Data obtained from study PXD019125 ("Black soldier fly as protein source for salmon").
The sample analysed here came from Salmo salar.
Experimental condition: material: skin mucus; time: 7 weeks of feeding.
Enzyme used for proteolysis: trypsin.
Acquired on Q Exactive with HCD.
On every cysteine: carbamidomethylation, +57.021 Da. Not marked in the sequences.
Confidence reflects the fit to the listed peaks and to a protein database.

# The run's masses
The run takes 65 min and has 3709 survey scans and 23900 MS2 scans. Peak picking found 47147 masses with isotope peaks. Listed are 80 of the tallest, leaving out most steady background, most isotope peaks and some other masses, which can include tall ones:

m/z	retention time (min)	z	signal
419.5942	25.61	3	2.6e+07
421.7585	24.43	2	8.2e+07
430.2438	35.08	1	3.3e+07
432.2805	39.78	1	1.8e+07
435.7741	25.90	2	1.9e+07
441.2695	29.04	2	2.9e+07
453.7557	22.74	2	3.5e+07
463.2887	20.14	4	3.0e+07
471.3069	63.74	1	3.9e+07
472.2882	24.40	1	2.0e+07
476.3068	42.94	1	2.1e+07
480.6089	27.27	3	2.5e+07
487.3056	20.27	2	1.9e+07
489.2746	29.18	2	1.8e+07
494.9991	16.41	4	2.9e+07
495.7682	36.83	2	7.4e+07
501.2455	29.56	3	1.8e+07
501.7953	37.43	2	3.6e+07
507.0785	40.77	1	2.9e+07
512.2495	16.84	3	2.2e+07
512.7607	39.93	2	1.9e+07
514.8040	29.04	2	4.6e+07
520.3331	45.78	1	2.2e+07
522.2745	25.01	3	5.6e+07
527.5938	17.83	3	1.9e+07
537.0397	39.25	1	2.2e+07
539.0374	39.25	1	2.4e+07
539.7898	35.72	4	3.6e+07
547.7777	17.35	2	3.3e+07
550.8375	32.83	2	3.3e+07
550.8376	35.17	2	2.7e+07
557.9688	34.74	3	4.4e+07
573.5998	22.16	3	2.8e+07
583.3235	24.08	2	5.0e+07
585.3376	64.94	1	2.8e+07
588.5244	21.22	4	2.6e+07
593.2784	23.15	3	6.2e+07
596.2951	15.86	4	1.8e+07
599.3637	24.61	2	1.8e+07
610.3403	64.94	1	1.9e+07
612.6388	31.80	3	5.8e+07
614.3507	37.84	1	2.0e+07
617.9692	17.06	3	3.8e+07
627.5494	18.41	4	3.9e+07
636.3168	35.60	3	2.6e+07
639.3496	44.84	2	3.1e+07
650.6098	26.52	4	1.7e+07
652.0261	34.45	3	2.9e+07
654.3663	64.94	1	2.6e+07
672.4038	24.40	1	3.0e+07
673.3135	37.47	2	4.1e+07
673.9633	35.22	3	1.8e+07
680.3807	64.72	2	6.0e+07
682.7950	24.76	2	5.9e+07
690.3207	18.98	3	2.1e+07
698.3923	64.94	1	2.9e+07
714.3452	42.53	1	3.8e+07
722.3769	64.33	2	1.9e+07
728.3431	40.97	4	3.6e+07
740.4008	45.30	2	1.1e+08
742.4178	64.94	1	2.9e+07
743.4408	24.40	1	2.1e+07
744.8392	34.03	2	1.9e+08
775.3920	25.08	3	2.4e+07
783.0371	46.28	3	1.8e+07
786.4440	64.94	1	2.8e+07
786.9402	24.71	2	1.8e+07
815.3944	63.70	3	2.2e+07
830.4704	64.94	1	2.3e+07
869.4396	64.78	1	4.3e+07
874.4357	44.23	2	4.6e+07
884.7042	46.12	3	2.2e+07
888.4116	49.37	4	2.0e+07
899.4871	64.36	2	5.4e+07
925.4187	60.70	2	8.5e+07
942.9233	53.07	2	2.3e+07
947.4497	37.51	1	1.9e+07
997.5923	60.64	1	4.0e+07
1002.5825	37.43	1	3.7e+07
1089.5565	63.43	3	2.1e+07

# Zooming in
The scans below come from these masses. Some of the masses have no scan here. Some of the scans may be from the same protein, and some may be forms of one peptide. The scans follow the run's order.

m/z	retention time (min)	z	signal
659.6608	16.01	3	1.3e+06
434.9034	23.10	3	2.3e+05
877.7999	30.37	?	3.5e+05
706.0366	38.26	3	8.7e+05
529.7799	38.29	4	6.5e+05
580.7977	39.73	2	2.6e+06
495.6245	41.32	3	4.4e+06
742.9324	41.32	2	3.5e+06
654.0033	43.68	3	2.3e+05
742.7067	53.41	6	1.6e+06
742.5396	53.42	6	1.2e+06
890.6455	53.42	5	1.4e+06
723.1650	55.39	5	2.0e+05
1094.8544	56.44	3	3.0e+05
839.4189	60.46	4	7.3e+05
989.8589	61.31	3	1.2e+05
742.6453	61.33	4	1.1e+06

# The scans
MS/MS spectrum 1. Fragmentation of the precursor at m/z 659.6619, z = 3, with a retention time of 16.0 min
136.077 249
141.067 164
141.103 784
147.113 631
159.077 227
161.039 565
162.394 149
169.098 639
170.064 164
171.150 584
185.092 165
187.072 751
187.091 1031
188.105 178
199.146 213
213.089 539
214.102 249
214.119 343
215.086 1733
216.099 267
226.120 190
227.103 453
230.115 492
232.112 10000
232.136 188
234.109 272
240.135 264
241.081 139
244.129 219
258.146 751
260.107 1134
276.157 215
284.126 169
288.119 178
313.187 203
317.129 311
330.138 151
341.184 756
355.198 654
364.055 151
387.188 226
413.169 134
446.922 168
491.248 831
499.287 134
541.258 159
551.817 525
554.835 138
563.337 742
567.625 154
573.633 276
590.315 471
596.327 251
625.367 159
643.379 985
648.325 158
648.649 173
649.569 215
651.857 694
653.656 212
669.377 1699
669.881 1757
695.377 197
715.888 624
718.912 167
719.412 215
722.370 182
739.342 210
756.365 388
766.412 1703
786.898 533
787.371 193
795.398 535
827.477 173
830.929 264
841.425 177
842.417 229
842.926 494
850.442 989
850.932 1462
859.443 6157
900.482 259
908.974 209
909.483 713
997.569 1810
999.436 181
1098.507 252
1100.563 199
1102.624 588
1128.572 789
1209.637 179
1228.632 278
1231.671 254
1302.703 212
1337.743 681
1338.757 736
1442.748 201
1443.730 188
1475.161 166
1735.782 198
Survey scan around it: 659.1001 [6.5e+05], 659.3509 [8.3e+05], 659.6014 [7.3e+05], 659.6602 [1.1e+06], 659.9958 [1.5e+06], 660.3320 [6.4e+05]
Potential peptides:
* CVGETQAEKRVEVSQEK	confident
Source protein: Deoxynucleoside triphosphate triphosphohydrolase SAMHD1 (LOC106591291, A0ABM3EGV4)
Peaks accounted for: 147.113 y1+ +K, 276.157 y2+ +E, 491.248 y4+ +SQ, 590.315 y5+ +V, 1102.624 y9+, 551.817 y9++, 1231.671 y10+ +E, 1302.703 y11+ +A, 651.857 y11++, 715.888 y12++ +Q, 766.412 y13++ +T, 830.929 y14++ +E, 859.443 y15++ +G, 908.974 y16++ +V, 260.107 b2+ +CV, 317.129 b3+ +G, 258.146 y2-H2O+, 387.188 y3-NH3+, 850.442 y15-H2O++, 850.932 y15-NH3++, 842.417 b15-H2O++, 232.112 a2+, 653.656 p-H2O+++, 159.077 GE-CO internal, 187.072 GE internal, 230.115 TQ internal, 288.119 GET internal
Likely co-fragmented peptide: NTKGPEEEGGVVVPDKPEKPEKAAK, 4+, precursor 659.10. Ions: 216.099 b2+, 643.379 y6+, 997.569 y9+, 999.436 b10+, 1098.507 b11+, 1337.743 y12+

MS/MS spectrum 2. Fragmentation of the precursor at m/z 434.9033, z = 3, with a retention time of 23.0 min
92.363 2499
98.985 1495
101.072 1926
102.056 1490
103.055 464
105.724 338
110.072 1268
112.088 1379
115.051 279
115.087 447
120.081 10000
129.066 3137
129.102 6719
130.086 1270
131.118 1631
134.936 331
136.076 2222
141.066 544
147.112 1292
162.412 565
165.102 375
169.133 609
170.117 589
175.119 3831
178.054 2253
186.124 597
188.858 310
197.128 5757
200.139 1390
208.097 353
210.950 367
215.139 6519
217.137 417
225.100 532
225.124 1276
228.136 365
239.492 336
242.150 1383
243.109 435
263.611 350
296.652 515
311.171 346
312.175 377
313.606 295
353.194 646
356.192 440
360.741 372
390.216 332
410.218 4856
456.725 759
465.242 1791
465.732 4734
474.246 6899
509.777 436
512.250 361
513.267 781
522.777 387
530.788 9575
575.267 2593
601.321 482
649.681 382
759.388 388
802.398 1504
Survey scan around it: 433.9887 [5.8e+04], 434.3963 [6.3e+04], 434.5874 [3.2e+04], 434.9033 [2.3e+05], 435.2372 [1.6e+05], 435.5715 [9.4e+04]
Potential peptides:
* EILQNITCRR	probable
Source protein: Deoxynucleoside triphosphate triphosphohydrolase SAMHD1 (LOC106591291, A0ABM3EGV4)
Peaks accounted for: 175.119 y1+ +R, 296.652 y4++ +TCR, 353.194 y5++ +I, 410.218 y6++ +N, 474.246 y7++ +Q, 530.788 y8++ +L, 575.267 y4-NH3+, 802.398 y6-NH3+, 465.242 y7-H2O++, 465.732 y7-NH3++, 225.124 b2-H2O+, 102.056 a1+, 215.139 a2+, 200.139 NI-CO internal, 228.136 NI internal, 242.150 LQ internal, 243.109 QN internal, 356.192 LQN internal, 101.072 Imm-Q, 112.088 Imm-R-NH3

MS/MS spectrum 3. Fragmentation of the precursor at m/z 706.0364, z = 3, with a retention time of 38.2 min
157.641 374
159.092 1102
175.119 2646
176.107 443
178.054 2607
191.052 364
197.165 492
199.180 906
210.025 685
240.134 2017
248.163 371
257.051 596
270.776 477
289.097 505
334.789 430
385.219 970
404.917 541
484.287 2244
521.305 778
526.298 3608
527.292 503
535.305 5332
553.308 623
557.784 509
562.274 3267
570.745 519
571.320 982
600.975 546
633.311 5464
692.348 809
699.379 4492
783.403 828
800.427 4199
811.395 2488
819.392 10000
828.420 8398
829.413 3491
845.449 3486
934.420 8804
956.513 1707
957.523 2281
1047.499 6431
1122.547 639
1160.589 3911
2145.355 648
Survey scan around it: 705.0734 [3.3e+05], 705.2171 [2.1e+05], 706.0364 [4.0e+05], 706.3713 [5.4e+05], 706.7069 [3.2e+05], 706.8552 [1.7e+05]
Potential peptides:
* RVEVSQEKLLDWAGCVAR	confident
Source protein: Deoxynucleoside triphosphate triphosphohydrolase SAMHD1 (LOC106591291, A0ABM3EGV4)
Peaks accounted for: 175.119 y1+ +R, 562.274 y5+, 633.311 y6+ +A, 819.392 y7+ +W, 934.420 y8+ +D, 1047.499 y9+ +L, 1160.589 y10+ +L, 385.219 b3+ +RVE, 484.287 b4+ +V, 571.320 b5+ +S, 699.379 b6+ +Q, 828.420 b7+ +E, 956.513 b8+ +K, 535.305 b9++ +L, 553.308 b5-H2O+, 811.395 b7-NH3+, 526.298 b9-H2O++, 800.427 a7+, 289.097 AGC internal, 159.092 Imm-W

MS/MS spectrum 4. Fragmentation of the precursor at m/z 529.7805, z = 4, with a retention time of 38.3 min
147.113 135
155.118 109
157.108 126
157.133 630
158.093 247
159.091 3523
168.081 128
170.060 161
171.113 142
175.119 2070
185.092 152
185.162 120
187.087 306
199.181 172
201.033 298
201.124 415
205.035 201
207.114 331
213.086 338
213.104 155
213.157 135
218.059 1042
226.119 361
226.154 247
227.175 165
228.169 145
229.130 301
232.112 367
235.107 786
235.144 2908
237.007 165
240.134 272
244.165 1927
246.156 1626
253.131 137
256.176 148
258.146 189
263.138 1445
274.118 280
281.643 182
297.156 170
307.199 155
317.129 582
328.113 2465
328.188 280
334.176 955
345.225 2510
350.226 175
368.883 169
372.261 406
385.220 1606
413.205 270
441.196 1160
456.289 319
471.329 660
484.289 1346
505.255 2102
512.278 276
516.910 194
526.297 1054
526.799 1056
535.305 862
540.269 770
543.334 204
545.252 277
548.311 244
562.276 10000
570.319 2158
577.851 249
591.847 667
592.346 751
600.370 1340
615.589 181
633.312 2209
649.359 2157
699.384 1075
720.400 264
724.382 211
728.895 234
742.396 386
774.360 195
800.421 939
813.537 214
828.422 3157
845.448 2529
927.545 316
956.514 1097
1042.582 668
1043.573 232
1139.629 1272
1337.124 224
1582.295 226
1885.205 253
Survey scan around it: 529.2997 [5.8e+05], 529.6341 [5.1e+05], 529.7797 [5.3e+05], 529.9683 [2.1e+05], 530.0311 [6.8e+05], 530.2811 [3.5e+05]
The same neutral mass as scan 3, at another charge and at about the same time. Recurring here: that scan's b4+, b6+, b7+, b8+, b9++, y1+, y5+ and y6+.
Potential peptides:
* RVEVSQEKLLDWAGCVAR	confident
Source protein: Deoxynucleoside triphosphate triphosphohydrolase SAMHD1 (LOC106591291, A0ABM3EGV4)
Peaks accounted for: 175.119 y1+ +R, 246.156 y2+ +A, 345.225 y3+ +V, 505.255 y4+ +C, 253.131 y4++, 562.276 y5+ +G, 281.643 y5++, 633.312 y6+ +A, 256.176 b2+ +RV, 385.220 b3+ +E, 484.289 b4+ +V, 699.384 b6+ +SQ, 828.422 b7+ +E, 956.514 b8+ +K, 535.305 b9++ +L, 591.847 b10++ +L, 649.359 b11++ +D, 742.396 b12++ +W, 157.108 y1-H2O+, 158.093 y1-NH3+, 229.130 y2-NH3+, 545.252 y5-NH3+, 526.297 b9-H2O++, 456.289 a4+, 800.421 a7+, 171.113 VA internal, 199.181 LL-CO internal, 218.059 GC internal, 227.175 LL internal, 240.134 EK-H2O internal, 258.146 EK internal, 317.129 GCV internal, 328.188 VEV internal, 159.091 Imm-W, 526.799 b9-H2O++ iso1, 592.346 b10++ iso1
Likely co-fragmented peptide: VYALPDDLVEVKPK, 3+, precursor 529.30. Ions: 147.113 y1+, 244.165 y2+, 263.138 b2+, 334.176 b3+, 372.261 y3+, 471.329 y4+, 600.370 y5+, 927.545 y8+, 1042.582 y9+, 1139.629 y10+

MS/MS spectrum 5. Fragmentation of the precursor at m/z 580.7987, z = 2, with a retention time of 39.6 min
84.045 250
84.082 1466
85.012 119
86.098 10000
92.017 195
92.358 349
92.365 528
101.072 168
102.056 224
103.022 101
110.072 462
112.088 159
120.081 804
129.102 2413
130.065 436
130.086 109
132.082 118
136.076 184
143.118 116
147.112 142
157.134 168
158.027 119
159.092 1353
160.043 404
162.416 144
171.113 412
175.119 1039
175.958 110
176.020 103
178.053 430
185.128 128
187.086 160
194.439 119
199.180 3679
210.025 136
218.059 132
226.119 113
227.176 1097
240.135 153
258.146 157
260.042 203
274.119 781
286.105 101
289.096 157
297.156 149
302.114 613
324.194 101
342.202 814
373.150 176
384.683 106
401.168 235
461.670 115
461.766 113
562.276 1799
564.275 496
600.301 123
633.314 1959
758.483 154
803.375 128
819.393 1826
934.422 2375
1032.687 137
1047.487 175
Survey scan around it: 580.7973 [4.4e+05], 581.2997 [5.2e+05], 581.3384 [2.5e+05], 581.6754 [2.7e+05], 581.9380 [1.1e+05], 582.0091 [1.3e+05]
Relative to scan 3, this peptide measures about 955.50 Da lighter. Shared peaks include scan 3's y1+, y5+, y6+, y7+ and y8+.
Potential peptides:
* LLDWAGCVAR	confident
Source protein: Deoxynucleoside triphosphate triphosphohydrolase SAMHD1 (LOC106591291, A0ABM3EGV4)
Peaks accounted for: 175.119 y1+ +R, 562.276 y5+, 633.314 y6+ +A, 819.393 y7+ +W, 934.422 y8+ +D, 227.176 b2+ +LL, 342.202 b3+ +D, 324.194 b3-H2O+, 199.180 a2+, 143.118 VA-CO internal, 171.113 VA internal, 218.059 GC internal, 274.119 DW-CO internal, 289.096 AGC internal, 302.114 DW internal, 373.150 DWA internal, 86.098 Imm-L/I, 112.088 Imm-R-NH3, 159.092 Imm-W

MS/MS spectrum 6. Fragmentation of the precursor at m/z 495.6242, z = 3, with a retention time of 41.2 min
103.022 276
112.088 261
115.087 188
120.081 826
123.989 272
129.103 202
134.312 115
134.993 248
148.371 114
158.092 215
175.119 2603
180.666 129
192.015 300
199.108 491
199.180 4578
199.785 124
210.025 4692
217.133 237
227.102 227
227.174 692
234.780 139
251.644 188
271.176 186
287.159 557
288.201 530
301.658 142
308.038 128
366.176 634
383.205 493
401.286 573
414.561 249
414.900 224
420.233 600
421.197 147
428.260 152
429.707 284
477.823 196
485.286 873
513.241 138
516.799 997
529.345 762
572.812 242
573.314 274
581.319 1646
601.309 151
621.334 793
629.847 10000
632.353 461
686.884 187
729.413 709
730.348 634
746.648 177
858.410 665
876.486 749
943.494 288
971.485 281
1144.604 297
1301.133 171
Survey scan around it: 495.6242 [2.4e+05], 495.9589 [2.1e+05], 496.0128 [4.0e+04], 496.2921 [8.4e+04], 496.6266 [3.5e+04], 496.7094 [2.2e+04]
Potential peptides:
* LLPERFAEQLIR	confident
Source protein: Deoxynucleoside triphosphate triphosphohydrolase SAMHD1 (LOC106591291, A0ABM3EGV4)
Peaks accounted for: 175.119 y1+ +R, 288.201 y2+ +I, 401.286 y3+ +L, 529.345 y4+ +Q, 729.413 y6+ +AE, 876.486 y7+ +F, 516.799 y8++ +R, 581.319 y9++ +E, 629.847 y10++ +P, 420.233 y10+++, 227.174 b2+ +LL, 158.092 y1-NH3+, 271.176 y2-NH3+, 1144.604 y9-NH3+, 572.812 y9-NH3++, 621.334 y10-NH3++, 199.180 a2+, 199.108 PE-CO internal, 227.102 PE internal, 383.205 PER internal, 601.309 PERFA internal, 730.348 PERFAE internal, 112.088 Imm-R-NH3, 120.081 Imm-F, 573.314 y9-NH3++ iso1

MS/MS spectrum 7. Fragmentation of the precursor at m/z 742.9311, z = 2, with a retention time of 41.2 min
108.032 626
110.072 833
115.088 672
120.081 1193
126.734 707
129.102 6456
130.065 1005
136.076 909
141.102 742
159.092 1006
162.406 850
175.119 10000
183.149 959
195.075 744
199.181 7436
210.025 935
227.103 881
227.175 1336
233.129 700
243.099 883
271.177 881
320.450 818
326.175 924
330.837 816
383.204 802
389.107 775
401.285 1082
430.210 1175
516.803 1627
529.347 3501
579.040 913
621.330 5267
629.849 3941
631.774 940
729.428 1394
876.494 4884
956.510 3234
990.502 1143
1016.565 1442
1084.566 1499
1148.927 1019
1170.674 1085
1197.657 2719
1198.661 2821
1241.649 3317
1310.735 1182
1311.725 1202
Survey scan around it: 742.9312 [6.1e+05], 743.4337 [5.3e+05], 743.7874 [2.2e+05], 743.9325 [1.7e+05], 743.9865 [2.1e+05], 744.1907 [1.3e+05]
Same neutral mass as scan 6, at another charge and at about the same time. Recurring here: scan 6's b2+, y1+, y3+, y4+, y6+, y7+, y8++ and y10++.
Potential peptides:
* LLPERFAEQLIR	confident
Source protein: Deoxynucleoside triphosphate triphosphohydrolase SAMHD1 (LOC106591291, A0ABM3EGV4)
Peaks accounted for: 175.119 y1+ +R, 401.285 y3+ +LI, 529.347 y4+ +Q, 729.428 y6+ +AE, 876.494 y7+ +F, 516.803 y8++ +R, 629.849 y10++ +PE, 227.175 b2+ +LL, 956.510 b8+, 1084.566 b9+ +Q, 1197.657 b10+ +L, 1310.735 b11+ +I, 271.177 y2-NH3+, 1241.649 y10-NH3+, 621.330 y10-NH3++, 199.181 a2+, 227.103 PE internal, 383.204 PER internal, 120.081 Imm-F, 1198.661 b10+ iso1

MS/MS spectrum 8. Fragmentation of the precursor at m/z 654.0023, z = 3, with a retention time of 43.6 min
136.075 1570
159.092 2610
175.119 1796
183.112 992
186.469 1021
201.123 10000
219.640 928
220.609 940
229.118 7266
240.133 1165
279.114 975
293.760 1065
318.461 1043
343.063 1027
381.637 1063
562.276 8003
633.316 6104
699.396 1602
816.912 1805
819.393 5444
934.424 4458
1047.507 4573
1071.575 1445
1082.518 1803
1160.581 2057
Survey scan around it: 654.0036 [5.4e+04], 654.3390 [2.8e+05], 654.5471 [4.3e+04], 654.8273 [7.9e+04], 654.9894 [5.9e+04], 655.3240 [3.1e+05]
Against scan 3, the neutral mass is about 156.10 Da lighter. Recurring here: that scan's y1+, y5+, y6+, y7+, y8+, y9+ and y10+. Shifted by that mass: scan 3's b3+ to 229.118 (b2+ here).
Potential peptides:
* VEVSQEKLLDWAGCVAR	confident
Source protein: Deoxynucleoside triphosphate triphosphohydrolase SAMHD1 (LOC106591291, A0ABM3EGV4)
Peaks accounted for: 175.119 y1+ +R, 562.276 y5+, 633.316 y6+ +A, 819.393 y7+ +W, 934.424 y8+ +D, 1047.507 y9+ +L, 1160.581 y10+ +L, 816.912 y14++, 229.118 b2+ +VE, 201.123 a2+, 159.092 Imm-W

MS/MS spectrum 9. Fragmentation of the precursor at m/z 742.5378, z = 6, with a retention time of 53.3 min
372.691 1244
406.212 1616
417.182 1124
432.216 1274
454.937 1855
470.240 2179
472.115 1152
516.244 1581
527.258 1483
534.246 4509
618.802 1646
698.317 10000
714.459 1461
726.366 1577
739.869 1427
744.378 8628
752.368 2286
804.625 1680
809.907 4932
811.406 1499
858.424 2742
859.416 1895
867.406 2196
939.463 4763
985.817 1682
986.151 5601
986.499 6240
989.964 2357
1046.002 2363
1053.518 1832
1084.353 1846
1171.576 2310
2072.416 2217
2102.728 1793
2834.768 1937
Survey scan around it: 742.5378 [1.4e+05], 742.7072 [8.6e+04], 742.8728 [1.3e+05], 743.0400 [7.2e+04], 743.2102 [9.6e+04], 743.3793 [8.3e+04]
Potential peptides:
* SRPQNDLQNVTLQPGDFVVHIINMDWGMKEKN[Deamidated]PINNMR	likely
Source protein: Deoxynucleoside triphosphate triphosphohydrolase SAMHD1 (LOC106591291, A0ABM3EGV4), if the peptide is right
Peaks accounted for: 534.246 y4+, 744.378 y6+ +PI, 372.691 y6++, 859.416 y7+ +N[Deamidated], 809.907 y13++, 867.406 y14++ +D, 989.964 y16++ +NM, 1171.576 y19++ +HII, 986.151 y25+++, 698.317 b6+, 811.406 b7+ +L, 406.212 b7++, 939.463 b8+ +Q, 470.240 b8++, 1053.518 b9+ +N, 527.258 b9++, 618.802 b11-NH3++, 516.244 PGDFV internal

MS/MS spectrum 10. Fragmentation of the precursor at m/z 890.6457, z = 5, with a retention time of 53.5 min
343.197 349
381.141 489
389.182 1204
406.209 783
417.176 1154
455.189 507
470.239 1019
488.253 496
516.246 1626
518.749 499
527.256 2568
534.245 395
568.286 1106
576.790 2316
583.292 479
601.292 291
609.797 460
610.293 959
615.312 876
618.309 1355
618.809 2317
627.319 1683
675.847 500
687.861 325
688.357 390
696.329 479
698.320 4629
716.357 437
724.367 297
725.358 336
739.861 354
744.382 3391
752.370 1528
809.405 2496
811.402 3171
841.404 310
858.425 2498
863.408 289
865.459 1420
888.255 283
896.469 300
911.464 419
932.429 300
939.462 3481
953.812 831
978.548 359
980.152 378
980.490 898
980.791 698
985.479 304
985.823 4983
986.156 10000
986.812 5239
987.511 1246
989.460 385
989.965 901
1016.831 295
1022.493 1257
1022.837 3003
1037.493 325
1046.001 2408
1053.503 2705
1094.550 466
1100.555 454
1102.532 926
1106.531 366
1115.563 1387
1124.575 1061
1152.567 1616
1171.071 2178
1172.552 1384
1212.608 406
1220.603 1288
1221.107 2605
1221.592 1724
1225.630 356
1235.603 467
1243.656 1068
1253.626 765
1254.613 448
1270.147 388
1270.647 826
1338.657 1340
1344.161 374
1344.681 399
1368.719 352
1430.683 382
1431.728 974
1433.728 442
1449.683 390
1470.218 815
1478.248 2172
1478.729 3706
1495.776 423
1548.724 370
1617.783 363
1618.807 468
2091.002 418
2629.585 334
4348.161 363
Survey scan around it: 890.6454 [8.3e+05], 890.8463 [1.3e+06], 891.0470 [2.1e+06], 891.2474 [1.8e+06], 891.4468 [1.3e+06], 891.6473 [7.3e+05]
Potential peptides:
* SRPQNDLQNVTLQPGDFVVHIINMDWGMKEKNPINNMR	confident
Source protein: Deoxynucleoside triphosphate triphosphohydrolase SAMHD1 (LOC106591291, A0ABM3EGV4)
Peaks accounted for: 534.245 y4+, 744.382 y6+ +PI, 858.425 y7+ +N, 1115.563 y9+ +EK, 1243.656 y10+ +K, 687.861 y11++ +M, 1431.728 y12+ +G, 716.357 y12++, 1617.783 y13+ +W, 809.405 y13++, 932.429 y15++ +MD, 989.460 y16++ +N, 2091.002 y17+ +I, 1046.001 y17++, 1102.532 y18++ +I, 1171.071 y19++ +H, 1220.603 y20++ +V, 1270.147 y21++ +V, 1478.248 y25++, 985.823 y25+++, 583.292 b5+, 698.320 b6+ +D, 811.402 b7+ +L, 406.209 b7++, 939.462 b8+ +Q, 470.239 b8++, 1053.503 b9+ +N, 527.256 b9++, 1152.567 b10+ +V, 576.790 b10++, 1253.626 b11+ +T, 627.319 b11++, 841.404 y7-NH3+, 1225.630 y10-H2O+, 1037.493 y17-NH3++, 518.749 b9-NH3++, 568.286 b10-NH3++, 1235.603 b11-H2O+, 618.309 b11-H2O++, 618.809 b11-NH3++, 911.464 a8+, 1124.575 a10+, 343.197 TLQ internal, 417.176 PGDF internal, 455.189 PQND internal, 516.246 PGDFV internal, 615.312 PGDFVV internal, 696.329 PQNDLQ internal, 688.357 y11++ iso1, 986.156 y25+++ iso1, 989.965 y16++ iso1, 1221.107 y20++ iso1, 1270.647 y21++ iso1

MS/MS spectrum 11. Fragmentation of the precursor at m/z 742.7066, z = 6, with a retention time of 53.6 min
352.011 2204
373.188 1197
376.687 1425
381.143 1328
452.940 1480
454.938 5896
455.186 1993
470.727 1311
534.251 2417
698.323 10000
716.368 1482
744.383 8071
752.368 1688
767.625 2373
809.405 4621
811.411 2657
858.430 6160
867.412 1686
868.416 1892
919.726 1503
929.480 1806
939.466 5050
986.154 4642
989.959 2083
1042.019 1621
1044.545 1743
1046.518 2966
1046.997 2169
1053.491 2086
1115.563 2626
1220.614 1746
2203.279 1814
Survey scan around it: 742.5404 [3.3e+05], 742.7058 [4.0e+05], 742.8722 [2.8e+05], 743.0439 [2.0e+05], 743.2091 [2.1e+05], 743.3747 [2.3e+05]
Potential peptides:
* SRPQNDLQNVTLQPGDFVVHIINMDWGMKEKNPINNMR selected as M+2	likely
* SRPQNDLQNVTLQPGDFVVHIIN[Deamidated]MDWGMKEKNPINNMR selected as M+1	unlikely
Deamidation and a 13C precursor both add about 1 Da.
Source protein: Deoxynucleoside triphosphate triphosphohydrolase SAMHD1 (LOC106591291, A0ABM3EGV4)
Peaks accounted for (top candidate): 534.251 y4+, 744.383 y6+ +PI, 858.430 y7+ +N, 1115.563 y9+ +EK, 716.368 y12++ +GMK, 809.405 y13++ +W, 1220.614 y20++, 698.323 b6+, 811.411 b7+ +L, 939.466 b8+ +Q, 1053.491 b9+ +N, 1046.518 b19-NH3++

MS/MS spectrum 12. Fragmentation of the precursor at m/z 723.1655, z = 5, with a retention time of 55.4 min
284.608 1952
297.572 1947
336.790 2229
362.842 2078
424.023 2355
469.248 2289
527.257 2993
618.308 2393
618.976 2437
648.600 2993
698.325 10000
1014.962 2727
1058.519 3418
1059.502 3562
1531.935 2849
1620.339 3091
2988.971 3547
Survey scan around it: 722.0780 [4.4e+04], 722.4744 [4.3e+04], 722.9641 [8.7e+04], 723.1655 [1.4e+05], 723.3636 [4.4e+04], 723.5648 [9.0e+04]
Potential peptides:
* SRPQNDLQNVTLQPGDFVVHIINMDWGMKEK selected as M+2	possible
Source protein: Deoxynucleoside triphosphate triphosphohydrolase SAMHD1 (LOC106591291, A0ABM3EGV4), if the peptide is right
Peaks accounted for: 1058.519 y18++, 469.248 b4+, 698.325 b6+ +ND, 527.257 b9++ +LQN, 618.308 b11-H2O++

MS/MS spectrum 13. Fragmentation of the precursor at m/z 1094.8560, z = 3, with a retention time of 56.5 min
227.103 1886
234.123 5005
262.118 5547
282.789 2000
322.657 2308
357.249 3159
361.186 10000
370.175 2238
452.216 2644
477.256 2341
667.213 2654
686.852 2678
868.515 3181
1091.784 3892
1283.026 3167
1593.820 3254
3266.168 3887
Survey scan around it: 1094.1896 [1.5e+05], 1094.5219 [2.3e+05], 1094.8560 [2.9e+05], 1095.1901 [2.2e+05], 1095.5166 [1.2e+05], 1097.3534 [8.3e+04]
Potential peptides:
* NFVQWCMDMNFSKPQDGDVIAPELTPLK selected as M+2	possible
Source protein: Deoxynucleoside triphosphate triphosphohydrolase SAMHD1 (LOC106591291, A0ABM3EGV4), if the peptide is right
Peaks accounted for: 357.249 y3+ +PLK, 868.515 y8+, 262.118 b2+ +NF, 361.186 b3+ +V, 234.123 a2+, 227.103 PE internal

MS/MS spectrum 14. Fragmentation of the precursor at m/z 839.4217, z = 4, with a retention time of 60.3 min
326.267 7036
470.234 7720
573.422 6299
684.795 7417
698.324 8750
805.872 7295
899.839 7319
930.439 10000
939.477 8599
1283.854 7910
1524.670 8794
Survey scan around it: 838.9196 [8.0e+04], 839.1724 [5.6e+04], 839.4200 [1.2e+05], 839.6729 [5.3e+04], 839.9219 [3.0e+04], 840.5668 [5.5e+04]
Potential peptides:
* SRPQNDLQNVTLQPGDFVVHIINMDWGMK selected as M+2	unlikely
Source protein: Deoxynucleoside triphosphate triphosphohydrolase SAMHD1 (LOC106591291, A0ABM3EGV4), if the peptide is right
Peaks accounted for: 698.324 b6+, 939.477 b8+ +LQ, 470.234 b8++

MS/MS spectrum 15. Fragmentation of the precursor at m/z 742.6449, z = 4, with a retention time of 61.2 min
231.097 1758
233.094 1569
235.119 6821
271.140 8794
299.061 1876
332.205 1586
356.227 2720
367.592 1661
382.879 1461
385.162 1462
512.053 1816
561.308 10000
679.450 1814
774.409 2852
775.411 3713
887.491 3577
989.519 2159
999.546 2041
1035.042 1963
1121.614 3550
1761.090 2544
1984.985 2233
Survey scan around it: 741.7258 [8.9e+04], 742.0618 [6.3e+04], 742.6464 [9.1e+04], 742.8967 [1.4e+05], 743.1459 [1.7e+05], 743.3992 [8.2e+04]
Potential peptides:
* VGNIIETMITEAFIKADPHIQIQGSGGK	possible
Source protein: Deoxynucleoside triphosphate triphosphohydrolase SAMHD1 (LOC106591291, A0ABM3EGV4), if the peptide is right
Peaks accounted for: 774.409 y8+, 887.491 y9+ +I, 1121.614 y11+ +PH, 561.308 y11++, 271.140 b3+ +VGN, 231.097 ET internal, 233.094 TM internal, 235.119 PH internal

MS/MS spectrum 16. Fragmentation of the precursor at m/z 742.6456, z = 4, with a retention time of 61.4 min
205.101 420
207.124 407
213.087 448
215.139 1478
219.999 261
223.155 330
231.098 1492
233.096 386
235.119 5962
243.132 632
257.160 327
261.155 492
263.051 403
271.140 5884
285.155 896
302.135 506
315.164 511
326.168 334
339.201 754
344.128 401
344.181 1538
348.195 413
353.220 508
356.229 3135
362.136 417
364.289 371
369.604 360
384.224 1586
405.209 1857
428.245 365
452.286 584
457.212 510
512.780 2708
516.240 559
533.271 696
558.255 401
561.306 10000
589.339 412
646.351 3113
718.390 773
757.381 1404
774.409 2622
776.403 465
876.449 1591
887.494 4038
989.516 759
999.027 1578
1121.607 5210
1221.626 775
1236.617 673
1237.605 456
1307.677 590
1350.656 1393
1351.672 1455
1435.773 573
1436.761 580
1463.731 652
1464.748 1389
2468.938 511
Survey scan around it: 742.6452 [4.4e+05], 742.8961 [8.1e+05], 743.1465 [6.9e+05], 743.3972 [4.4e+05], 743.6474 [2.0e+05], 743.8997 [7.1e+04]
Potential peptides:
* VGNIIETMITEAFIKADPHIQIQGSGGK	confident
Source protein: Deoxynucleoside triphosphate triphosphohydrolase SAMHD1 (LOC106591291, A0ABM3EGV4)
Peaks accounted for: 261.155 y3+ +GGK, 405.209 y5+ +GS, 533.271 y6+ +Q, 646.351 y7+ +I, 774.409 y8+ +Q, 887.494 y9+ +I, 512.780 y10++ +H, 1121.607 y11+ +P, 561.306 y11++, 1307.677 y13+ +AD, 1435.773 y14+ +K, 718.390 y14++, 999.027 y19++, 271.140 b3+ +VGN, 384.224 b4+ +I, 516.240 y6-NH3+, 315.164 y7-NH3++, 757.381 y8-NH3+, 356.229 a4+, 205.101 TM-CO internal, 207.124 PH-CO internal, 213.087 DP internal, 215.139 IT internal, 231.098 ET internal, 233.096 TM internal, 235.119 PH internal, 243.132 IE internal, 285.155 GNI internal, 302.135 TEA internal, 344.128 ETM-H2O internal, 344.181 IET internal, 362.136 ETM internal

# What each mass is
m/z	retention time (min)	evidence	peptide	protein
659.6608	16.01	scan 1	CVGETQAEKRVEVSQEK	Deoxynucleoside triphosphate triphosphohydrolase SAMHD1 (A0ABM3EGV4)
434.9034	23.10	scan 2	EILQNITCRR	Deoxynucleoside triphosphate triphosphohydrolase SAMHD1 (A0ABM3EGV4)
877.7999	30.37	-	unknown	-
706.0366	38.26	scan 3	RVEVSQEKLLDWAGCVAR	Deoxynucleoside triphosphate triphosphohydrolase SAMHD1 (A0ABM3EGV4)
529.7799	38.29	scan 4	RVEVSQEKLLDWAGCVAR	Deoxynucleoside triphosphate triphosphohydrolase SAMHD1 (A0ABM3EGV4)
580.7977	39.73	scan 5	LLDWAGCVAR	Deoxynucleoside triphosphate triphosphohydrolase SAMHD1 (A0ABM3EGV4)
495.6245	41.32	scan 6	LLPERFAEQLIR	Deoxynucleoside triphosphate triphosphohydrolase SAMHD1 (A0ABM3EGV4)
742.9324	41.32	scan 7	LLPERFAEQLIR	Deoxynucleoside triphosphate triphosphohydrolase SAMHD1 (A0ABM3EGV4)
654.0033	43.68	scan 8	VEVSQEKLLDWAGCVAR	Deoxynucleoside triphosphate triphosphohydrolase SAMHD1 (A0ABM3EGV4)
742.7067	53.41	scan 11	SRPQNDLQNVTLQPGDFVVHIINMDWGMKEKNPINNMR selected as M+2 (uncertain)	Deoxynucleoside triphosphate triphosphohydrolase SAMHD1 (A0ABM3EGV4)
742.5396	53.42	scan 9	SRPQNDLQNVTLQPGDFVVHIINMDWGMKEKN[Deamidated]PINNMR (uncertain)	Deoxynucleoside triphosphate triphosphohydrolase SAMHD1 (A0ABM3EGV4), if the peptide is right
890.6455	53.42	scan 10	SRPQNDLQNVTLQPGDFVVHIINMDWGMKEKNPINNMR	Deoxynucleoside triphosphate triphosphohydrolase SAMHD1 (A0ABM3EGV4)
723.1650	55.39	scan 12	SRPQNDLQNVTLQPGDFVVHIINMDWGMKEK selected as M+2 (uncertain)	Deoxynucleoside triphosphate triphosphohydrolase SAMHD1 (A0ABM3EGV4), if the peptide is right
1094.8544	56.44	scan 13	NFVQWCMDMNFSKPQDGDVIAPELTPLK selected as M+2 (uncertain)	Deoxynucleoside triphosphate triphosphohydrolase SAMHD1 (A0ABM3EGV4), if the peptide is right
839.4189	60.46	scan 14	SRPQNDLQNVTLQPGDFVVHIINMDWGMK selected as M+2 (only a guess)	Deoxynucleoside triphosphate triphosphohydrolase SAMHD1 (A0ABM3EGV4), if the peptide is right
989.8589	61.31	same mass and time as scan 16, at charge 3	VGNIIETMITEAFIKADPHIQIQGSGGK	Deoxynucleoside triphosphate triphosphohydrolase SAMHD1 (A0ABM3EGV4)
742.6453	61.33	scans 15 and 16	VGNIIETMITEAFIKADPHIQIQGSGGK	Deoxynucleoside triphosphate triphosphohydrolase SAMHD1 (A0ABM3EGV4)

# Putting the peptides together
- Scans 1, 2, 3, 4, 5, 6, 7, 8, 10, 11 and 16: 8 peptides of Deoxynucleoside triphosphate triphosphohydrolase SAMHD1 (LOC106591291, A0ABM3EGV4). These scans cover residues 377-404, 442-451, 455-519 and 540-551 of its 615 residues. Scans 9, 12, 13, 14 and 15 may belong here too.